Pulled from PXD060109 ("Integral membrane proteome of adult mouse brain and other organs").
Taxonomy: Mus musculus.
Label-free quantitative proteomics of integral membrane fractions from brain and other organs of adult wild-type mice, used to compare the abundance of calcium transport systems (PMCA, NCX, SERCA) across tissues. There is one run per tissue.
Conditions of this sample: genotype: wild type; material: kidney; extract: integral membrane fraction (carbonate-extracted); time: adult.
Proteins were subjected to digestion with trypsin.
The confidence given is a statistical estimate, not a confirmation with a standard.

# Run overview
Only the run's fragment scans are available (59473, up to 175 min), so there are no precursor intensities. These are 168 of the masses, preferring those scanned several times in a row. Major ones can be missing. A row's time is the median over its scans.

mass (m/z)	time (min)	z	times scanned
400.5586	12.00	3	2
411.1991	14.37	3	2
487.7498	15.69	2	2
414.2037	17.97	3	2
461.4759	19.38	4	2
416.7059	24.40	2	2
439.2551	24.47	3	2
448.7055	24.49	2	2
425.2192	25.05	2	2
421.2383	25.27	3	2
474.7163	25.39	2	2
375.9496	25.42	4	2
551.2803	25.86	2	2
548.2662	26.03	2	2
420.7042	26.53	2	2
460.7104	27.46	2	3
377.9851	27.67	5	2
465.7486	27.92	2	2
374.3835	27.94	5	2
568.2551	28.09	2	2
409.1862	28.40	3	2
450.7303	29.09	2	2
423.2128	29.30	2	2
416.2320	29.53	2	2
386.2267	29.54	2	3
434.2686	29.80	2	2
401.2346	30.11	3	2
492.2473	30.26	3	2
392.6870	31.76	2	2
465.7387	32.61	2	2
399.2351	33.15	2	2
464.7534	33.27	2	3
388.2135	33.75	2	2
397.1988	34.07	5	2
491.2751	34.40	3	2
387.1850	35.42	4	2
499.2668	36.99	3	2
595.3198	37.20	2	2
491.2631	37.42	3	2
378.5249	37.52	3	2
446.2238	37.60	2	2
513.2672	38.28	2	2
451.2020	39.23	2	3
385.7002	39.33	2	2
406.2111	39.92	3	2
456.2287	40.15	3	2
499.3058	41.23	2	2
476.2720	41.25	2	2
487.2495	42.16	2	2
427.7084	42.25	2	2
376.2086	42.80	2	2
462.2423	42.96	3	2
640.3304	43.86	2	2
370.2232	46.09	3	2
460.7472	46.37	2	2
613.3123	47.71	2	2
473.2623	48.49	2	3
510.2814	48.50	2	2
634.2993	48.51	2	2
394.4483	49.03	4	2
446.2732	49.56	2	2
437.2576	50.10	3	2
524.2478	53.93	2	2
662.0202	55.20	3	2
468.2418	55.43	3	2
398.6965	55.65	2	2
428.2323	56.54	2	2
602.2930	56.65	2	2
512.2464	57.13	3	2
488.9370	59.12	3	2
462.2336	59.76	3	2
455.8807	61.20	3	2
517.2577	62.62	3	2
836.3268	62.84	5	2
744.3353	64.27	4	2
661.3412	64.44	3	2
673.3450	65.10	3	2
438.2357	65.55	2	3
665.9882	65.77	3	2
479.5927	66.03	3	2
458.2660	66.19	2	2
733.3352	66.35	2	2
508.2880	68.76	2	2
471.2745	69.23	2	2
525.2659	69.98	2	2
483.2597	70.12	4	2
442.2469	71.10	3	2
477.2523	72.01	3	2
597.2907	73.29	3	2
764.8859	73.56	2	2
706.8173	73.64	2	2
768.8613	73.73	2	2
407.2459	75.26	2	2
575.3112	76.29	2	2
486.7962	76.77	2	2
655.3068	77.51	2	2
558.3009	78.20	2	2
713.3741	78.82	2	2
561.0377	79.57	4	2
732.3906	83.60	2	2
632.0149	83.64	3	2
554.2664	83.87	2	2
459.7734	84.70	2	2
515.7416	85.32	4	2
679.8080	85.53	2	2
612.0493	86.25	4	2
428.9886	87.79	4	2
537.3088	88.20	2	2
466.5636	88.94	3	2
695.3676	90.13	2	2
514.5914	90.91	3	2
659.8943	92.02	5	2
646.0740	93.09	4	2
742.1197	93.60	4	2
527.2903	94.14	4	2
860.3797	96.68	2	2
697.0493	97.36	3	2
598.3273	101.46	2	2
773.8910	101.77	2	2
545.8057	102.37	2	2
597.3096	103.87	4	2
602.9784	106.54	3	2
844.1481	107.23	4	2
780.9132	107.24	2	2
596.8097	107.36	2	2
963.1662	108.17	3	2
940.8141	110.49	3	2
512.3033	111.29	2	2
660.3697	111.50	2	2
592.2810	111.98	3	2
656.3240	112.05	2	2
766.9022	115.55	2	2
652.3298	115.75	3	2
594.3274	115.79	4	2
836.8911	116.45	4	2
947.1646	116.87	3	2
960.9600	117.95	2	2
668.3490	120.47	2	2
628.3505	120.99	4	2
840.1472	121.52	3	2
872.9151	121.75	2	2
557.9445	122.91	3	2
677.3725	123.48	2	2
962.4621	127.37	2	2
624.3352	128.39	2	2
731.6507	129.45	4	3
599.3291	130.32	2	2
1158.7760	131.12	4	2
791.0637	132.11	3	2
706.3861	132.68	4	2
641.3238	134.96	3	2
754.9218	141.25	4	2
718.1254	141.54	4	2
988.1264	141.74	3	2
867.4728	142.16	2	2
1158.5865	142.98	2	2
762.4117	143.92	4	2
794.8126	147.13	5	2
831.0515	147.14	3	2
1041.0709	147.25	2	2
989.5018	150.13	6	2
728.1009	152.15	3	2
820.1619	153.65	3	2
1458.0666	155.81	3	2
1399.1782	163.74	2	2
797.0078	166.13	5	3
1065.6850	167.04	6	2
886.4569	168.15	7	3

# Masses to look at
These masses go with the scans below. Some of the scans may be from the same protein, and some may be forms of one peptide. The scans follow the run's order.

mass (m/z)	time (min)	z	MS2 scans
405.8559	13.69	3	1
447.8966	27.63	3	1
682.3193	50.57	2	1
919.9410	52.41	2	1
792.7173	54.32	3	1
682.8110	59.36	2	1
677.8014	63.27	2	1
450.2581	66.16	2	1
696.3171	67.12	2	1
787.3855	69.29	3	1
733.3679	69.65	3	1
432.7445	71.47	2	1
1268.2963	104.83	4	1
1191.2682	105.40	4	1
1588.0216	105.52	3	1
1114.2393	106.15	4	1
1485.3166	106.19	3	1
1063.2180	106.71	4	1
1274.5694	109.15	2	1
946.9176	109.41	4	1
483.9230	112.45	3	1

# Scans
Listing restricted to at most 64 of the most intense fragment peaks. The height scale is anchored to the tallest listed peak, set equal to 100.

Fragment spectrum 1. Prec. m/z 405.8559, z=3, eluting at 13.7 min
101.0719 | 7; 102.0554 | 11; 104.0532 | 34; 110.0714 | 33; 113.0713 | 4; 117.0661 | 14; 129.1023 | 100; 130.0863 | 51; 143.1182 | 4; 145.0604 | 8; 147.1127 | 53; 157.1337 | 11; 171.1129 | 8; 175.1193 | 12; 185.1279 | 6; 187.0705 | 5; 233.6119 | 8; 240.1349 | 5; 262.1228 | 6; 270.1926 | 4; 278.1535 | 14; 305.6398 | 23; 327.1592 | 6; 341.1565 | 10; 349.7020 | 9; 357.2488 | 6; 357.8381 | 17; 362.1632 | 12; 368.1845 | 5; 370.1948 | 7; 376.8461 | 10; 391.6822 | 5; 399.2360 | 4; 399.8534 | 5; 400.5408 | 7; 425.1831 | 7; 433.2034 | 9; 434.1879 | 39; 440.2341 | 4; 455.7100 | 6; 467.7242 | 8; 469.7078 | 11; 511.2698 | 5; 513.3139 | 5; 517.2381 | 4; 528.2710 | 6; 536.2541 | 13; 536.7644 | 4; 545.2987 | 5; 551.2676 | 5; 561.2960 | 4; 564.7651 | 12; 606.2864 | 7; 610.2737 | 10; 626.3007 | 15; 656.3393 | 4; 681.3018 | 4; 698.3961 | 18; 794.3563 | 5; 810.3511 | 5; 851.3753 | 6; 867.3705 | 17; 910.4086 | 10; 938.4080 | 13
Best candidate: SGHRGDAEGAMK (high, 99%)
From: Solute carrier family 38 member 10 (Slc38a10, Q5I012)
Ions assigned:
147.1127,y(1)
278.1535,y(2)
606.2864,y(6)
467.7242,y(9)^2+
536.2541,y(10)^2+
357.8381,y(10)^3+
564.7651,y(11)^2+
376.8461,y(11)^3+
145.0604,b(2)
610.2737,b(6)
305.6398,b(6)^2+
681.3018,b(7)
341.1565,b(7)^2+
810.3511,b(8)
867.3705,b(9)
434.1879,b(9)^2+
938.4080,b(10)
469.7078,b(10)^2+
129.1023,y(1)-H2O
130.0863,y(1)-NH3
425.1831,b(9)-H2O^2+
117.0661,a(2)
910.4086,a(10)
399.8534,precursor-H2O^3+
187.0705,internal DA
102.0554,immonium E
104.0532,immonium M
110.0714,immonium H

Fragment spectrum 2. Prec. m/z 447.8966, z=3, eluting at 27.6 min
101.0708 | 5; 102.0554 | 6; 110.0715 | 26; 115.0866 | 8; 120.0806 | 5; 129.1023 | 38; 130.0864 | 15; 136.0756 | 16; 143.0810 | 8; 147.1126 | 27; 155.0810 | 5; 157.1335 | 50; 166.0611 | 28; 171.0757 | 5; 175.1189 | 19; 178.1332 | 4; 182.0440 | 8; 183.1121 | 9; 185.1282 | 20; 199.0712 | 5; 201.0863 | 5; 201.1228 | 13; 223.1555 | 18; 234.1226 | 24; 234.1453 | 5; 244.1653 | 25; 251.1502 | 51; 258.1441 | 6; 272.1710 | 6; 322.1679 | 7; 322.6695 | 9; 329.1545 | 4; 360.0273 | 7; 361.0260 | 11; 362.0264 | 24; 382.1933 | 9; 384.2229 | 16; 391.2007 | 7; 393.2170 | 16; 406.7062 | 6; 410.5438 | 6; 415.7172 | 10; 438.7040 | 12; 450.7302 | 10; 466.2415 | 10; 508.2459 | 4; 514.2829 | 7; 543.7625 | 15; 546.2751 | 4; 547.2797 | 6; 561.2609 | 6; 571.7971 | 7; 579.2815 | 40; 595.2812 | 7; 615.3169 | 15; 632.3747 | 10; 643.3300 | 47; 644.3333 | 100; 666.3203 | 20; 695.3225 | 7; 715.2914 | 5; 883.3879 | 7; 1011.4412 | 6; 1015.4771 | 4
Best candidate: ALAADDGREPAQK (high, 99%)
From: Solute carrier family 38 member 10 (Slc38a10, Q5I012)
Ions assigned:
147.1126,y(1)
393.2170,y(7)^2+
450.7302,y(8)^2+
1015.4771,y(9)
508.2459,y(9)^2+
543.7625,y(10)^2+
579.2815,y(11)^2+
185.1282,b(2)
129.1023,y(1)-H2O
130.0864,y(1)-NH3
258.1441,y(2)-NH3
157.1335,a(2)
329.1545,internal DGR
101.0708,immonium Q
102.0554,immonium E

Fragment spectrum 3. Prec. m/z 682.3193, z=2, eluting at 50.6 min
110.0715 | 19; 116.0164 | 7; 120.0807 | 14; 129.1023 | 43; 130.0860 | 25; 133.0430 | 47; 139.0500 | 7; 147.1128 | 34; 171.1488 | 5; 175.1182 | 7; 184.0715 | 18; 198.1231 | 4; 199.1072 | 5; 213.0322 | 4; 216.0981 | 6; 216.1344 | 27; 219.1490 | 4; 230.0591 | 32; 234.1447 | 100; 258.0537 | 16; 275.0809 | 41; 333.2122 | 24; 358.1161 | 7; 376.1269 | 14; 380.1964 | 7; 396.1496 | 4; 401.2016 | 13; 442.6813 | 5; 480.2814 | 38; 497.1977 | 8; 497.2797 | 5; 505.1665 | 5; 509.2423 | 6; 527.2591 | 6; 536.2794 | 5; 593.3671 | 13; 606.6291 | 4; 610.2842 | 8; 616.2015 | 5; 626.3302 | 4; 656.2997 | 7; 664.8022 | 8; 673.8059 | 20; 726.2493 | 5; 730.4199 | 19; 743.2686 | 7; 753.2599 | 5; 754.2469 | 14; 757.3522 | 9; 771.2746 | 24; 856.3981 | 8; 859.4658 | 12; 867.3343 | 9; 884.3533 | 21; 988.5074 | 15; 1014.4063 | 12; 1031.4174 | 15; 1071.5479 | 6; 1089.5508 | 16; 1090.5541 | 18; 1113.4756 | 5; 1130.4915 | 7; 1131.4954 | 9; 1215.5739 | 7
Best candidate: C[Carbamidomethyl]NTEEHIFVSK (high, 99%)
From: Lysosome-associated membrane glycoprotein 1 (Lamp1, P11438)
Ions assigned:
147.1128,y(1)
234.1447,y(2)
333.2122,y(3)
480.2814,y(4)
593.3671,y(5)
730.4199,y(6)
859.4658,y(7)
988.5074,y(8)
1089.5508,y(9)
275.0809,b(2)
376.1269,b(3)
505.1665,b(4)
771.2746,b(6)
884.3533,b(7)
442.6813,b(7)^2+
1031.4174,b(8)
1130.4915,b(9)
129.1023,y(1)-H2O
130.0860,y(1)-NH3
216.1344,y(2)-H2O
1071.5479,y(9)-H2O
536.2794,y(9)-H2O^2+
258.0537,b(2)-NH3
358.1161,b(3)-H2O
616.2015,b(5)-H2O
753.2599,b(6)-H2O
754.2469,b(6)-NH3
867.3343,b(7)-NH3
1014.4063,b(8)-NH3
1113.4756,b(9)-NH3
133.0430,a(1)
673.8059,precursor-NH3^2+
216.0981,internal NT
396.1496,internal EEH
497.1977,internal TEEH
527.2591,internal EHIF
110.0715,immonium H
120.0807,immonium F
1090.5541,y(9) isotope
1131.4954,b(9) isotope

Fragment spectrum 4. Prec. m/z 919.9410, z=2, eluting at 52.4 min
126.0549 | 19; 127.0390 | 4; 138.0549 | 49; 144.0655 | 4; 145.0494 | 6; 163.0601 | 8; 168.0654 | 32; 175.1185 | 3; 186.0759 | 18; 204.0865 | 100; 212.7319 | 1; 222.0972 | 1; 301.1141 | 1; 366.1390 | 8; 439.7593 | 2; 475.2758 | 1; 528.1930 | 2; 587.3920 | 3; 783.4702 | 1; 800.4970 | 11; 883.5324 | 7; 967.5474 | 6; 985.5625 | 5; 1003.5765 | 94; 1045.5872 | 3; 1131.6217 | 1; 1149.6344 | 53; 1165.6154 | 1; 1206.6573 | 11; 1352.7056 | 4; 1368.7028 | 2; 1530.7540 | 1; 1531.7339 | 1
Best candidate: N[Glycan:HexNAc2Hex3Fuc1]VTVVLR (fairly high, 90%)
From: Lysosome-associated membrane glycoprotein 1 (Lamp1, P11438)
Ions assigned:
175.1185,y(1)
587.3920,y(5)
138.0549,HexNAc fragment oxonium
144.0655,HexNAc fragment oxonium
168.0654,HexNAc-2H2O oxonium
186.0759,HexNAc-H2O oxonium
204.0865,HexNAc oxonium
366.1390,HexHexNAc oxonium
528.1930,Hex2HexNAc oxonium
800.4970,Y0
1003.5765,Y1
1149.6344,Y1+Fuc
1206.6573,Y2
1352.7056,Y2+Fuc
1368.7028,Y3
1530.7540,Y4

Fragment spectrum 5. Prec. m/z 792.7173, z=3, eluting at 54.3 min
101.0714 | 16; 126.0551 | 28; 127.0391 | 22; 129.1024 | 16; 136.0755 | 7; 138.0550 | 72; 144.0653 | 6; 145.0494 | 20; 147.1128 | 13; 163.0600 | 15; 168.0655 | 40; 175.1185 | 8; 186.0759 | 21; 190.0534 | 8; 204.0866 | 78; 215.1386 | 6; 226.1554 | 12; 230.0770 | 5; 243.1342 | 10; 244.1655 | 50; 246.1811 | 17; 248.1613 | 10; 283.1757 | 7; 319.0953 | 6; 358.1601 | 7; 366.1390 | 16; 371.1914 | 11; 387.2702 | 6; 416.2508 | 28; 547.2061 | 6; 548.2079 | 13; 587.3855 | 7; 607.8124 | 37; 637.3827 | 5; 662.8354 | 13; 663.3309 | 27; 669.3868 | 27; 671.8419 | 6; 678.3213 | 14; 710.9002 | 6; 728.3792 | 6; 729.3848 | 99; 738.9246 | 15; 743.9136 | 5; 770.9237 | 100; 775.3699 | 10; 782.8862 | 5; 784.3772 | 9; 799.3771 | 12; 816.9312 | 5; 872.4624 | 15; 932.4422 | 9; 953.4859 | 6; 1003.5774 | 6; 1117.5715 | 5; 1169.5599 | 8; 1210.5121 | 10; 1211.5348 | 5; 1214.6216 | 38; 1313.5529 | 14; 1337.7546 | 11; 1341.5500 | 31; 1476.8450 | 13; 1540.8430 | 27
Best candidate: VYM[Oxidation]KN[Glycan:HexNAc2Hex3Fuc1]VTVVLR (fairly high, 90%)
From: Lysosome-associated membrane glycoprotein 1 (Lamp1, P11438)
Ions assigned:
175.1185,y(1)
387.2702,y(3)
587.3855,y(5)
138.0550,HexNAc fragment oxonium
144.0653,HexNAc fragment oxonium
168.0655,HexNAc-2H2O oxonium
186.0759,HexNAc-H2O oxonium
204.0866,HexNAc oxonium
366.1390,HexHexNAc oxonium
669.3868,Y0^2+
770.9237,Y1^2+
872.4624,Y2^2+
953.4859,Y3^2+
1337.7546,Y0
1540.8430,Y1
136.0755,immonium Y

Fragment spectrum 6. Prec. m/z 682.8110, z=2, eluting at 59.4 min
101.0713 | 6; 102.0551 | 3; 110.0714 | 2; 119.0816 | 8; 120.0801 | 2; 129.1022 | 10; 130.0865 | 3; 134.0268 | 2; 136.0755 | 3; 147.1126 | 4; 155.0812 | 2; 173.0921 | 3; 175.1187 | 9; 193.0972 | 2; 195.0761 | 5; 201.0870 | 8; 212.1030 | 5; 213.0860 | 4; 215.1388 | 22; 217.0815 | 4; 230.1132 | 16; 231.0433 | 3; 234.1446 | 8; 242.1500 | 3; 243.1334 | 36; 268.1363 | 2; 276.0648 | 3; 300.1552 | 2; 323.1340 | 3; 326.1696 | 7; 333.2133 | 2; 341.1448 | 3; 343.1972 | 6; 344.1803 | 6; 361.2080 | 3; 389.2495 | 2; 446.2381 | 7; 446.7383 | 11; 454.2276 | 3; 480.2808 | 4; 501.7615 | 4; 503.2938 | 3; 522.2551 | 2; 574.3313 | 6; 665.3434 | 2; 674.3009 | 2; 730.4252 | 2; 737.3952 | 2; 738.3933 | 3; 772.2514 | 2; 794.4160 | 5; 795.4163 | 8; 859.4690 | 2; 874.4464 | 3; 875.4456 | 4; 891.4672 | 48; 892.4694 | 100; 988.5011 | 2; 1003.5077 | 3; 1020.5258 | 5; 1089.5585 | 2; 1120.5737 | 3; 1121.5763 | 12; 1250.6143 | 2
Relative to scan 3, the neutral mass is about 0.98 Da heavier. Recurring here: that scan's y(1), y(2), y(3), y(4), y(6), y(7), y(8) and y(9). Moved by the same mass: that scan's b(2) to 276.0648, b(6) to 772.2514.
Best candidate: C[Carbamidomethyl]N[Deamidated]TEEHIFVSK (fairly high, 90%)
From: Lysosome-associated membrane glycoprotein 1 (Lamp1, P11438)
Ions assigned:
147.1126,y(1)
234.1446,y(2)
333.2133,y(3)
480.2808,y(4)
730.4252,y(6)
859.4690,y(7)
988.5011,y(8)
1089.5585,y(9)
276.0648,b(2)
772.2514,b(6)
129.1022,y(1)-H2O
130.0865,y(1)-NH3
674.3009,precursor-NH3^2+
102.0551,immonium E
110.0714,immonium H
120.0801,immonium F

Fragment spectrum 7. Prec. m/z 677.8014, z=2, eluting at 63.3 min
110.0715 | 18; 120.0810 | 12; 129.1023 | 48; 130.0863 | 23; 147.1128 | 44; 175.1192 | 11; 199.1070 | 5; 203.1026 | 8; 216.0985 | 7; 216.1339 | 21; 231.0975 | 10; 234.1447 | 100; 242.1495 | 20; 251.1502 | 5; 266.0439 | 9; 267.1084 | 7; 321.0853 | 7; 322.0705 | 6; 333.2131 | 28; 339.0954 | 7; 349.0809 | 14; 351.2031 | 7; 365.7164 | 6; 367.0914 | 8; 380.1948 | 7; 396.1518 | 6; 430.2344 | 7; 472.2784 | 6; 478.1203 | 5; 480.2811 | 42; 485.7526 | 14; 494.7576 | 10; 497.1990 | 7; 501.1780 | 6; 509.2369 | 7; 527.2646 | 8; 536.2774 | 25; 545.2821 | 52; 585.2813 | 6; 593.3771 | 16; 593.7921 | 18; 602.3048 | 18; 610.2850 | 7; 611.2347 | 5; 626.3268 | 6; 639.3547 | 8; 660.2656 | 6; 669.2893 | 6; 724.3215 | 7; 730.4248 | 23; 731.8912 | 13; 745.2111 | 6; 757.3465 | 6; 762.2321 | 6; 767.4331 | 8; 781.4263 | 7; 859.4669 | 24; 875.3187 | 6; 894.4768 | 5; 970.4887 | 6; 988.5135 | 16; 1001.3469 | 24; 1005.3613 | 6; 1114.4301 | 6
Against scan 3, the neutral mass is about 9.04 Da lighter. Recurring here: scan 3's y(1), y(2), y(3), y(4), y(6), y(7) and y(8). Shifted by that mass: that scan's b(2) to 266.0439, b(3) to 367.0914, b(6) to 762.2321, b(7) to 875.3187.
Best candidate: C[Trioxidation]NTEEHIFVSK (fairly high, 90%)
From: Lysosome-associated membrane glycoprotein 1 (Lamp1, P11438)
Ions assigned:
147.1128,y(1)
234.1447,y(2)
333.2131,y(3)
480.2811,y(4)
730.4248,y(6)
365.7164,y(6)^2+
859.4669,y(7)
430.2344,y(7)^2+
988.5135,y(8)
494.7576,y(8)^2+
545.2821,y(9)^2+
602.3048,y(10)^2+
266.0439,b(2)
367.0914,b(3)
762.2321,b(6)
875.3187,b(7)
129.1023,y(1)-H2O
130.0863,y(1)-NH3
216.1339,y(2)-H2O
485.7526,y(8)-H2O^2+
536.2774,y(9)-H2O^2+
593.7921,y(10)-NH3^2+
349.0809,b(3)-H2O
478.1203,b(4)-H2O
745.2111,b(6)-NH3
1005.3613,b(8)-NH3
339.0954,a(3)
669.2893,precursor-NH3^2+
203.1026,internal TE-CO
216.0985,internal NT
231.0975,internal TE
251.1502,internal HI
267.1084,internal EH
380.1948,internal EHI
396.1518,internal EEH
497.1990,internal TEEH
509.2369,internal EEHI
527.2646,internal EHIF
110.0715,immonium H
120.0810,immonium F

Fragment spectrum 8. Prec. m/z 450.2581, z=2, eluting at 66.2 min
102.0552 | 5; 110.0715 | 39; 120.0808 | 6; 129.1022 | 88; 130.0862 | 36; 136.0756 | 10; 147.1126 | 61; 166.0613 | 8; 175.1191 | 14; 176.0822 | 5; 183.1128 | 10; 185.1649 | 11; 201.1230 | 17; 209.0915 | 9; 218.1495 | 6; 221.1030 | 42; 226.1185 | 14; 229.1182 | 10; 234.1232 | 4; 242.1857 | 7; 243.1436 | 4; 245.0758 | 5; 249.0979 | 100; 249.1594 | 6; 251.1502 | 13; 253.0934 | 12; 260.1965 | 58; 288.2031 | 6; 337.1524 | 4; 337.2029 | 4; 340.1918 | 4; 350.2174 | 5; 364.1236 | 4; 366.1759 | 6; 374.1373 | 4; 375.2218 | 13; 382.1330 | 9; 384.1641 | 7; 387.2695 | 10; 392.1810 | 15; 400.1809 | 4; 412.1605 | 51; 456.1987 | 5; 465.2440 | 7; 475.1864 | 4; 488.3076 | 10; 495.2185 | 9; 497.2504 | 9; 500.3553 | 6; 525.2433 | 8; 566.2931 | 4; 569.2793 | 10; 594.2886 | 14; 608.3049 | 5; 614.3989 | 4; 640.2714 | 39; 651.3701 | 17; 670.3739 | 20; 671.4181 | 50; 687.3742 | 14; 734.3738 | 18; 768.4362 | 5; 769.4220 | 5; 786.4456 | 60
Best candidate: HGFNLLAK (medium, 65%)
From: Epidermal growth factor receptor kinase substrate 8 (Eps8, Q08509), if the peptide is right
Ions assigned:
147.1126,y(1)
218.1495,y(2)
456.1987,b(4)
569.2793,b(5)
129.1022,y(1)-H2O
130.0862,y(1)-NH3
201.1230,y(2)-NH3
110.0715,immonium H
120.0808,immonium F
Another precursor seems to contribute: VLHDEILNKPM[Oxidation]ETLK (4+), giving y(2) 260.1965, b(3) 350.2174, b(4) 465.2440, b(5) 594.2886, y(6) 734.3738

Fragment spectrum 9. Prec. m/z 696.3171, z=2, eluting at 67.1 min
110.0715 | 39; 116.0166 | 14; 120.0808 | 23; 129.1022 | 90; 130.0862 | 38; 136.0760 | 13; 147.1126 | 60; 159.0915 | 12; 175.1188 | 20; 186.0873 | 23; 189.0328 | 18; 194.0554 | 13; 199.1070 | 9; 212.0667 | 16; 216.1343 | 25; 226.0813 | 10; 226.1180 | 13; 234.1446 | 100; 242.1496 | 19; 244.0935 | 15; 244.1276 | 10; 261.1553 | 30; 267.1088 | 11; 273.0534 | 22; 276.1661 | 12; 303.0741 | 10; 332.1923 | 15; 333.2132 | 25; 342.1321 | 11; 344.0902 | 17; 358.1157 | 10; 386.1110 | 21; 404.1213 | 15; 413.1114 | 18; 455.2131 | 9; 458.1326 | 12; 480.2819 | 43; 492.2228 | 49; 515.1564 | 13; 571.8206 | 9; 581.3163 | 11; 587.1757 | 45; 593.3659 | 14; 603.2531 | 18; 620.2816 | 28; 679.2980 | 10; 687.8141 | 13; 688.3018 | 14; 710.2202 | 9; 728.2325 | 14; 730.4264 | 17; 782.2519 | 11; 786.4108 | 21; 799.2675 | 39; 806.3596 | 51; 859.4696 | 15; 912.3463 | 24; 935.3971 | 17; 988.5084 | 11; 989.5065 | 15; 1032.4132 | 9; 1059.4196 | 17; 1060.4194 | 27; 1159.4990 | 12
Relative to scan 3, the neutral mass is about 28.00 Da heavier. Recurring here: that scan's y(1), y(2), y(3), y(4), y(5), y(6), y(7) and y(8). Shifted by that mass: scan 3's b(2) to 303.0741, b(3) to 404.1213, b(6) to 799.2675, b(7) to 912.3463, b(8) to 1059.4196.
Best candidate: [Formyl]-C[Carbamidomethyl]NTEEHIFVSK (fairly high, 90%)
From: Lysosome-associated membrane glycoprotein 1 (Lamp1, P11438)
Ions assigned:
147.1126,y(1)
234.1446,y(2)
333.2132,y(3)
480.2819,y(4)
593.3659,y(5)
730.4264,y(6)
859.4696,y(7)
988.5084,y(8)
189.0328,b(1)
303.0741,b(2)
404.1213,b(3)
799.2675,b(6)
912.3463,b(7)
1059.4196,b(8)
129.1022,y(1)-H2O
130.0862,y(1)-NH3
216.1343,y(2)-H2O
386.1110,b(3)-H2O
515.1564,b(4)-H2O
267.1088,internal EH
110.0715,immonium H
120.0808,immonium F

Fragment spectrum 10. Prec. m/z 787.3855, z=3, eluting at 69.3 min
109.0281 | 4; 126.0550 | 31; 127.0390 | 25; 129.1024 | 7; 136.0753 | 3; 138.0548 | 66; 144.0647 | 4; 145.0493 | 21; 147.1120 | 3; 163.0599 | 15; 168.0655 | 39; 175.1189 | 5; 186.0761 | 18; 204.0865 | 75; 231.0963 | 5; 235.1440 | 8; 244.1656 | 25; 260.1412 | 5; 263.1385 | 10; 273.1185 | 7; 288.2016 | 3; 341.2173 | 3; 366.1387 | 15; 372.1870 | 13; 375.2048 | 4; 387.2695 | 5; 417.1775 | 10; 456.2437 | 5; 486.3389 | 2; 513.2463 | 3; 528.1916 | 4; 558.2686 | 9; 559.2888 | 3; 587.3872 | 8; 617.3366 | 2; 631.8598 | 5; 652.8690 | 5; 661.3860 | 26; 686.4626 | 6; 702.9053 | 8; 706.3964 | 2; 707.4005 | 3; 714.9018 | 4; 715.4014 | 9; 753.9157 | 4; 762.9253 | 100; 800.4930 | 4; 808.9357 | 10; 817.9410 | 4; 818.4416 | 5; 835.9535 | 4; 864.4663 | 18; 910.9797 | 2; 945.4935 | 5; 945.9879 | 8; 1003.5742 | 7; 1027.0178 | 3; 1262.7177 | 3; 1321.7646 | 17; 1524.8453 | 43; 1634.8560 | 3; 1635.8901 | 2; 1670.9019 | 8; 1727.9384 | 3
Best candidate: VYMKN[Glycan:HexNAc2Hex3Fuc1]VTVVLR (fairly high, 90%)
From: Lysosome-associated membrane glycoprotein 1 (Lamp1, P11438)
Ions assigned:
175.1189,y(1)
288.2016,y(2)
387.2695,y(3)
486.3389,y(4)
587.3872,y(5)
686.4626,y(6)
800.4930,y(7)
263.1385,b(2)
235.1440,a(2)
138.0548,HexNAc fragment oxonium
144.0647,HexNAc fragment oxonium
168.0655,HexNAc-2H2O oxonium
186.0761,HexNAc-H2O oxonium
204.0865,HexNAc oxonium
366.1387,HexHexNAc oxonium
528.1916,Hex2HexNAc oxonium
661.3860,Y0^2+
762.9253,Y1^2+
835.9535,Y1+Fuc^2+
864.4663,Y2^2+
945.4935,Y3^2+
1321.7646,Y0
1524.8453,Y1
1670.9019,Y1+Fuc
1727.9384,Y2
260.1412,internal MK
136.0753,immonium Y
945.9879,Y3^2+ isotope

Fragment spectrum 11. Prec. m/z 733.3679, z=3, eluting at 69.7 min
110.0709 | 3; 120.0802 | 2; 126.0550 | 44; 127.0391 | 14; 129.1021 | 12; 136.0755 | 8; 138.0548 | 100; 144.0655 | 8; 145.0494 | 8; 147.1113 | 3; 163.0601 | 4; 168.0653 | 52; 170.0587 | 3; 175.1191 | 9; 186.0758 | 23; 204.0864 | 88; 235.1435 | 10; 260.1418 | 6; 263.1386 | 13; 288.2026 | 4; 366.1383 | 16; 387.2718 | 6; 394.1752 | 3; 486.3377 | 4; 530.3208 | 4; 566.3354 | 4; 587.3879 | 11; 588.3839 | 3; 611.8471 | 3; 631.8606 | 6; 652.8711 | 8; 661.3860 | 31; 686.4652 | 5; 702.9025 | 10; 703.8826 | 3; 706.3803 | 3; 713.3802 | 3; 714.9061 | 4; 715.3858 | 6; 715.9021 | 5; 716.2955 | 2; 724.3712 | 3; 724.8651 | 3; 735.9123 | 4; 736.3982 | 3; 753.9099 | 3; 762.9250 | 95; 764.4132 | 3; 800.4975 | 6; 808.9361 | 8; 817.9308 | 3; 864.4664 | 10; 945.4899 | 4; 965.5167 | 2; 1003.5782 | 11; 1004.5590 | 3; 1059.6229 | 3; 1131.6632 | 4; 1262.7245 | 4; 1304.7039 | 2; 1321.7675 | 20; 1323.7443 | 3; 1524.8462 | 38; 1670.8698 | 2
Best candidate: VYMKNVTVVLR plus an N-glycan near 876 Da; its composition is open (fairly high, 90%)
From: Lysosome-associated membrane glycoprotein 1 (Lamp1, P11438)
Ions assigned:
175.1191,y(1)
288.2026,y(2)
387.2718,y(3)
486.3377,y(4)
587.3879,y(5)
686.4652,y(6)
800.4975,y(7)
1059.6229,y(9)
530.3208,y(9)^2+
611.8471,y(10)^2+
263.1386,b(2)
394.1752,b(3)
235.1435,a(2)
138.0548,HexNAc fragment oxonium
144.0655,HexNAc fragment oxonium
168.0653,HexNAc-2H2O oxonium
186.0758,HexNAc-H2O oxonium
204.0864,HexNAc oxonium
366.1383,HexHexNAc oxonium
661.3860,Y0^2+
762.9250,Y1^2+
864.4664,Y2^2+
945.4899,Y3^2+
1321.7675,Y0
1524.8462,Y1
260.1418,internal MK
136.0755,immonium Y

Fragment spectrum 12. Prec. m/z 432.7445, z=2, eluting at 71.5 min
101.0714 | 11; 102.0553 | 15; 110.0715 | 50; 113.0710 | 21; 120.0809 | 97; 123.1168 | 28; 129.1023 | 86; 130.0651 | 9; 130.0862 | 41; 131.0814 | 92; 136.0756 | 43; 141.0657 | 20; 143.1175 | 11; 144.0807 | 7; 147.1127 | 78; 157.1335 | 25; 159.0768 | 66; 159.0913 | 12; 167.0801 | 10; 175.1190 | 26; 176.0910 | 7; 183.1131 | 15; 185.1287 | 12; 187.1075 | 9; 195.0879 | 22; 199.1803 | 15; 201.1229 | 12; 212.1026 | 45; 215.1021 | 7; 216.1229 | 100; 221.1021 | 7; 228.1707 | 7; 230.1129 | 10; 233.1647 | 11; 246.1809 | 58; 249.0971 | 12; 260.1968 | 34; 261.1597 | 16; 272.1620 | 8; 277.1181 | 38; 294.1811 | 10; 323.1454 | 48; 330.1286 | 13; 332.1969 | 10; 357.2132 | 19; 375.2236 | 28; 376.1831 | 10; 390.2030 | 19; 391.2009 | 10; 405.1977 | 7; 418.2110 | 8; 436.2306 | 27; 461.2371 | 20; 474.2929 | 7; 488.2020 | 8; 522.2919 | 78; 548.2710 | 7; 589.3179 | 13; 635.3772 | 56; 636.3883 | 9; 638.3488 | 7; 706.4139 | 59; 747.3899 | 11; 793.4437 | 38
Best candidate: ASALFEVK (high, 99%)
From: Lysosome-associated membrane glycoprotein 1 (Lamp1, P11438)
Ions assigned:
147.1127,y(1)
246.1809,y(2)
375.2236,y(3)
522.2919,y(4)
635.3772,y(5)
706.4139,y(6)
793.4437,y(7)
159.0768,b(2)
230.1129,b(3)
129.1023,y(1)-H2O
130.0862,y(1)-NH3
228.1707,y(2)-H2O
357.2132,y(3)-H2O
141.0657,b(2)-H2O
212.1026,b(3)-H2O
131.0814,a(2)
157.1335,internal AL-CO
185.1287,internal AL
233.1647,internal LF-CO
261.1597,internal LF
272.1620,internal SAL
277.1181,internal FE
332.1969,internal ALF
390.2030,internal LFE
461.2371,internal ALFE
102.0553,immonium E
120.0809,immonium F

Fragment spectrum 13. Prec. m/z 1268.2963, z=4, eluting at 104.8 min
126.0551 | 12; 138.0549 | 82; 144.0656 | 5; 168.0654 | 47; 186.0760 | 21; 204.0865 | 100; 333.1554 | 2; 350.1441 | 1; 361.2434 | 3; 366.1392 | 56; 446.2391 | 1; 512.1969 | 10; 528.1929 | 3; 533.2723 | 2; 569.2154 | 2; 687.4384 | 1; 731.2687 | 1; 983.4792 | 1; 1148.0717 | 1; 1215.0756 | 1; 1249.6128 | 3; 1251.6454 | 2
Best candidate: AFNISPNDTSSGSC[Carbamidomethyl]GINLVTLK plus an N-glycan near 2774 Da; its composition is open, taking the precursor as the M+1 isotope peak (fairly high, 90%)
From: Lysosome-associated membrane glycoprotein 1 (Lamp1, P11438)
Ions assigned:
361.2434,y(3)
687.4384,y(6)
333.1554,b(3)
446.2391,b(4)
533.2723,b(5)
138.0549,HexNAc fragment oxonium
144.0656,HexNAc fragment oxonium
168.0654,HexNAc-2H2O oxonium
186.0760,HexNAc-H2O oxonium
204.0865,HexNAc oxonium
366.1392,HexHexNAc oxonium
512.1969,HexHexNAcFuc oxonium
528.1929,Hex2HexNAc oxonium
1148.0717,Y0^2+
1249.6128,Y1^2+

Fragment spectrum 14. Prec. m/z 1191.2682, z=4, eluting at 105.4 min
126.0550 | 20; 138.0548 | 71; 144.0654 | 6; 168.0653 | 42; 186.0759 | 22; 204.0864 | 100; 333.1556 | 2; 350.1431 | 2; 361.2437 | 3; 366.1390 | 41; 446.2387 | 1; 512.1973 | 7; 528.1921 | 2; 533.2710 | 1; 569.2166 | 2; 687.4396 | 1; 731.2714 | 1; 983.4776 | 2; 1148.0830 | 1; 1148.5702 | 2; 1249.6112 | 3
Best candidate: unknown

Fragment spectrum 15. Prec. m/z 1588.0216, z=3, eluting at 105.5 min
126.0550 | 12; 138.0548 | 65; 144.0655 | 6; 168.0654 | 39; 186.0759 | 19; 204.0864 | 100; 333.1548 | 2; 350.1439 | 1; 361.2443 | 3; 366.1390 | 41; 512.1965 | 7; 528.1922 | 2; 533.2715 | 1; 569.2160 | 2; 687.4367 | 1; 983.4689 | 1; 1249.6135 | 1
Best candidate: no peptide assigned

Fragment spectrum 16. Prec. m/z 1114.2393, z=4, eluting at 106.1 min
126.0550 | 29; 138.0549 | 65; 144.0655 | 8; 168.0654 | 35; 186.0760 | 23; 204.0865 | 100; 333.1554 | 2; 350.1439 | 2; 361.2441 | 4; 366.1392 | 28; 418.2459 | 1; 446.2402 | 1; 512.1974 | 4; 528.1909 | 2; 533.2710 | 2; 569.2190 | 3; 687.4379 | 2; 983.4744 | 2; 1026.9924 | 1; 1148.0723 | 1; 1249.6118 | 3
Best candidate: AFNISPNDTSSGSC[Carbamidomethyl]GINLVTLK with an N-glycan of about 2159 Da, composition not settled (fairly high, 90%)
From: Lysosome-associated membrane glycoprotein 1 (Lamp1, P11438)
Ions assigned:
361.2441,y(3)
687.4379,y(6)
333.1554,b(3)
446.2402,b(4)
533.2710,b(5)
418.2459,a(4)
138.0549,HexNAc fragment oxonium
144.0655,HexNAc fragment oxonium
168.0654,HexNAc-2H2O oxonium
186.0760,HexNAc-H2O oxonium
204.0865,HexNAc oxonium
366.1392,HexHexNAc oxonium
512.1974,HexHexNAcFuc oxonium
528.1909,Hex2HexNAc oxonium
1148.0723,Y0^2+
1249.6118,Y1^2+

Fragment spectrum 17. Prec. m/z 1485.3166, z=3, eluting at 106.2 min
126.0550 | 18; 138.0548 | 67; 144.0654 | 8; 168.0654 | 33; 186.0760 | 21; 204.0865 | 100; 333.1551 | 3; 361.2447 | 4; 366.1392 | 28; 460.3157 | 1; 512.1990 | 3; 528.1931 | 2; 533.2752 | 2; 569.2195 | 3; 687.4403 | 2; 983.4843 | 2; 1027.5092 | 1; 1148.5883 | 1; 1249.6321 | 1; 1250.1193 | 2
Best candidate: unassigned

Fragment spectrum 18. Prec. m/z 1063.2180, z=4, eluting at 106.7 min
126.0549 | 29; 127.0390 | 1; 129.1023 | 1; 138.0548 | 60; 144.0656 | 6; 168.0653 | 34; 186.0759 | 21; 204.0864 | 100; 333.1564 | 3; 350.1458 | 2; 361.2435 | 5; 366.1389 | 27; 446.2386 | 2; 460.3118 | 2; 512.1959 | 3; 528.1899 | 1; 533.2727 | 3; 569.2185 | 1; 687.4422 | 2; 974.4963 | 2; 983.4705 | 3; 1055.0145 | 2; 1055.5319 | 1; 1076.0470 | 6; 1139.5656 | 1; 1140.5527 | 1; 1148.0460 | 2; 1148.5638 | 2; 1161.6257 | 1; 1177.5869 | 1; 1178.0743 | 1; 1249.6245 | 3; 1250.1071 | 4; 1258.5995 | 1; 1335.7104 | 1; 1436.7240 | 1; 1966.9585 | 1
Best candidate: AFNISPNDTSSGSC[Carbamidomethyl]GINLVTLK with an N-glycan of about 1955 Da, composition not settled (fairly high, 90%)
From: Lysosome-associated membrane glycoprotein 1 (Lamp1, P11438)
Ions assigned:
361.2435,y(3)
460.3118,y(4)
687.4422,y(6)
1161.6257,y(11)
1335.7104,y(13)
1436.7240,y(14)
333.1564,b(3)
446.2386,b(4)
533.2727,b(5)
129.1023,y(1)-H2O
138.0548,HexNAc fragment oxonium
144.0656,HexNAc fragment oxonium
168.0653,HexNAc-2H2O oxonium
186.0759,HexNAc-H2O oxonium
204.0864,HexNAc oxonium
366.1389,HexHexNAc oxonium
528.1899,Hex2HexNAc oxonium
1148.0460,Y0^2+
1249.6245,Y1^2+

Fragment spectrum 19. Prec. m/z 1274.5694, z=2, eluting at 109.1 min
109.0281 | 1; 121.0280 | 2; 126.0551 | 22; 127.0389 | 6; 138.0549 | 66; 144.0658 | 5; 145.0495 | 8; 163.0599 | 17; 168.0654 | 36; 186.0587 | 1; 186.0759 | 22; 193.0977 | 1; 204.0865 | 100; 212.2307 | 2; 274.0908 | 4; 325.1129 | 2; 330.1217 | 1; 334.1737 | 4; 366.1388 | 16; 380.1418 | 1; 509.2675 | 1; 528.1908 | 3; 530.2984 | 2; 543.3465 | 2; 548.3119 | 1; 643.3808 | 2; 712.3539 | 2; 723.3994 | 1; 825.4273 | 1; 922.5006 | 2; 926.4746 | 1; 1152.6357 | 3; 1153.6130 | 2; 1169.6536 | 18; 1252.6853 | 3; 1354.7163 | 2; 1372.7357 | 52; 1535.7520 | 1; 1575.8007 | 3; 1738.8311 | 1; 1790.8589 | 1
Best candidate: GYLLTLN[Glycan:HexNAc2Hex6]FTK (fairly high, 90%)
From: Lysosome-associated membrane glycoprotein 1 (Lamp1, P11438)
Ions assigned:
509.2675,y(4)
723.3994,y(6)
334.1737,b(3)
548.3119,b(5)
922.5006,b(8)
530.2984,b(5)-H2O
643.3808,b(6)-H2O
193.0977,a(2)
138.0549,HexNAc fragment oxonium
144.0658,HexNAc fragment oxonium
168.0654,HexNAc-2H2O oxonium
186.0759,HexNAc-H2O oxonium
204.0865,HexNAc oxonium
366.1388,HexHexNAc oxonium
528.1908,Hex2HexNAc oxonium
1169.6536,Y0
1372.7357,Y1
1575.8007,Y2

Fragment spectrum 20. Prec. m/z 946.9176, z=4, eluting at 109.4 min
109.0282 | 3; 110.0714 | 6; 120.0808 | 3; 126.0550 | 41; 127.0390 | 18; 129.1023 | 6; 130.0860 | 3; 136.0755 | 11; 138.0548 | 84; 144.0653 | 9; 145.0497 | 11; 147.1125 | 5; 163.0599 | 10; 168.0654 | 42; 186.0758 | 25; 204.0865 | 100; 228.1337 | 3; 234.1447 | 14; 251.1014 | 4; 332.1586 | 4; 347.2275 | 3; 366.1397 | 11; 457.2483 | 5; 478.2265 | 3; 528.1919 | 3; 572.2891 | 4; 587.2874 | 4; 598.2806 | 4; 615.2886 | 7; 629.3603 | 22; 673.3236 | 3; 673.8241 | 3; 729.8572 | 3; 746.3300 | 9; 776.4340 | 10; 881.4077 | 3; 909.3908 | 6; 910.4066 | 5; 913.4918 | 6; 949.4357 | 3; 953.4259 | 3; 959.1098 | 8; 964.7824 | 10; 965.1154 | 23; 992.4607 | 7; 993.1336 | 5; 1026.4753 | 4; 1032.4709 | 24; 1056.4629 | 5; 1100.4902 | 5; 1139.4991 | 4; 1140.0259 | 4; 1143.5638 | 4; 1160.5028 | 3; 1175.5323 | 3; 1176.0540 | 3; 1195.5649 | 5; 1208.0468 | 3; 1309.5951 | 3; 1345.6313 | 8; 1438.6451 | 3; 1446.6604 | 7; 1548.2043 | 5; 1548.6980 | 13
Best candidate: YSVQHMYFTYN[Glycan:HexNAc2Hex3]LSDTEHFPNAISK (fairly high, 90%)
From: Lysosome-associated membrane glycoprotein 1 (Lamp1, P11438)
Ions assigned:
147.1125,y(1)
234.1447,y(2)
347.2275,y(3)
629.3603,y(6)
776.4340,y(7)
913.4918,y(8)
457.2483,y(8)^2+
1143.5638,y(10)
572.2891,y(10)^2+
1345.6313,y(12)
673.3236,y(12)^2+
729.8572,y(13)^2+
992.4607,y(17)^2+
1208.0468,y(20)^2+
881.4077,y(22)^3+
251.1014,b(2)
478.2265,b(4)
615.2886,b(5)
746.3300,b(6)
909.3908,b(7)
1056.4629,b(8)
129.1023,y(1)-H2O
130.0860,y(1)-NH3
332.1586,b(3)-H2O
1139.4991,b(9)-H2O
138.0548,HexNAc fragment oxonium
144.0653,HexNAc fragment oxonium
168.0654,HexNAc-2H2O oxonium
186.0758,HexNAc-H2O oxonium
204.0865,HexNAc oxonium
366.1397,HexHexNAc oxonium
528.1919,Hex2HexNAc oxonium
964.7824,Y0^3+
1032.4709,Y1^3+
1446.6604,Y0^2+
1548.2043,Y1^2+
228.1337,internal VQ
110.0714,immonium H
120.0808,immonium F
136.0755,immonium Y
673.8241,y(12)^2+ isotope
965.1154,Y0^3+ isotope
1548.6980,Y1^2+ isotope

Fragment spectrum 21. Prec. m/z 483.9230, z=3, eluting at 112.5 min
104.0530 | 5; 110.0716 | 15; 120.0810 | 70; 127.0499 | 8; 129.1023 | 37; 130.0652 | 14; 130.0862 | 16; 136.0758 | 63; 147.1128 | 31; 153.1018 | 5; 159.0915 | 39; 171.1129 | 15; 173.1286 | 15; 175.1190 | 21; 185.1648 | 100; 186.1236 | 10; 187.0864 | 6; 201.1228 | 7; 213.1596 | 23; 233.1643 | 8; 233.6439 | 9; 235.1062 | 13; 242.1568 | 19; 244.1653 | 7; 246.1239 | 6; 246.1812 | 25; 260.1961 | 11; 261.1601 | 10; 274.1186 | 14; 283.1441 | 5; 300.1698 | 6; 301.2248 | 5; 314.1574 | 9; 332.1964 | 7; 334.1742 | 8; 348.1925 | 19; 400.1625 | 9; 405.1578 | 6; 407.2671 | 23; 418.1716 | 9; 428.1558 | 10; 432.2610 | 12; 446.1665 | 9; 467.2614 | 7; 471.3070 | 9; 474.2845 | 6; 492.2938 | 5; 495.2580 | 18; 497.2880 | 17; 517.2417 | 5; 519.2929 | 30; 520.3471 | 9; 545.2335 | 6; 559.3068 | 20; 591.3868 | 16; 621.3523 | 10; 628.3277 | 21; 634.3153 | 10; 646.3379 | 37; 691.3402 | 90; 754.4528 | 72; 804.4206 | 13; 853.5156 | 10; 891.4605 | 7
Best candidate: KLWMSLGDSWVK (high, 99%)
From: Epidermal growth factor receptor kinase substrate 8 (Eps8, Q08509)
Ions assigned:
147.1128,y(1)
246.1812,y(2)
432.2610,y(3)
519.2929,y(4)
634.3153,y(5)
691.3402,y(6)
804.4206,y(7)
891.4605,y(8)
559.3068,b(4)
646.3379,b(5)
129.1023,y(1)-H2O
130.0862,y(1)-NH3
628.3277,b(5)-H2O
405.1578,internal WMS
446.1665,internal GDSW
104.0530,immonium M
159.0915,immonium W

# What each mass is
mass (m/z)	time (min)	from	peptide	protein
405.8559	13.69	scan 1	SGHRGDAEGAMK	Slc38a10
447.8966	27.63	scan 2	ALAADDGREPAQK	Slc38a10
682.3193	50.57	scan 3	C[Carbamidomethyl]NTEEHIFVSK	Lamp1
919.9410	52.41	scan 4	N[Glycan:HexNAc2Hex3Fuc1]VTVVLR	Lamp1
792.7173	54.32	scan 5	VYM[Oxidation]KN[Glycan:HexNAc2Hex3Fuc1]VTVVLR	Lamp1
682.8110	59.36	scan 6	C[Carbamidomethyl]N[Deamidated]TEEHIFVSK	Lamp1
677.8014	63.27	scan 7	C[Trioxidation]NTEEHIFVSK	Lamp1
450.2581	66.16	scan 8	HGFNLLAK (uncertain)	Eps8, if the peptide is right
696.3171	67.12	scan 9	[Formyl]-C[Carbamidomethyl]NTEEHIFVSK	Lamp1
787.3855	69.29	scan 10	VYMKN[Glycan:HexNAc2Hex3Fuc1]VTVVLR	Lamp1
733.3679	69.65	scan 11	VYMKNVTVVLR plus an N-glycan near 876 Da; its composition is open	Lamp1
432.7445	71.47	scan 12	ASALFEVK	Lamp1
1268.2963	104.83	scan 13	AFNISPNDTSSGSC[Carbamidomethyl]GINLVTLK, glycosylated (about 2774 Da of glycan, composition uncertain), taking the precursor as the M+1 isotope peak	Lamp1
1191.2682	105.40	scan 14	unknown	-
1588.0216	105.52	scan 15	unknown	-
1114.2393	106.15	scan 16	AFNISPNDTSSGSC[Carbamidomethyl]GINLVTLK plus an N-glycan near 2159 Da; its composition is open	Lamp1
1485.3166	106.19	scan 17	unknown	-
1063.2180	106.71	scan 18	AFNISPNDTSSGSC[Carbamidomethyl]GINLVTLK, glycosylated (about 1955 Da of glycan, composition uncertain)	Lamp1
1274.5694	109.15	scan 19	GYLLTLN[Glycan:HexNAc2Hex6]FTK	Lamp1
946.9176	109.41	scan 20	YSVQHMYFTYN[Glycan:HexNAc2Hex3]LSDTEHFPNAISK	Lamp1
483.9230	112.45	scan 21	KLWMSLGDSWVK	Eps8

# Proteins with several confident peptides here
- Scans 1 and 2: 2 peptides of Solute carrier family 38 member 10 (Slc38a10, Q5I012). These scans cover residues 411-422 and 613-625 of its 1090 residues.
- Scans 3, 4, 5, 6, 7, 9, 10, 11, 12, 13, 16, 18, 19 and 20: 7 peptides of Lysosome-associated membrane glycoprotein 1 (Lamp1, P11438). These scans cover residues 22-29, 91-100, 105-128, 155-165, 246-267 and 327-337 of its 406 residues.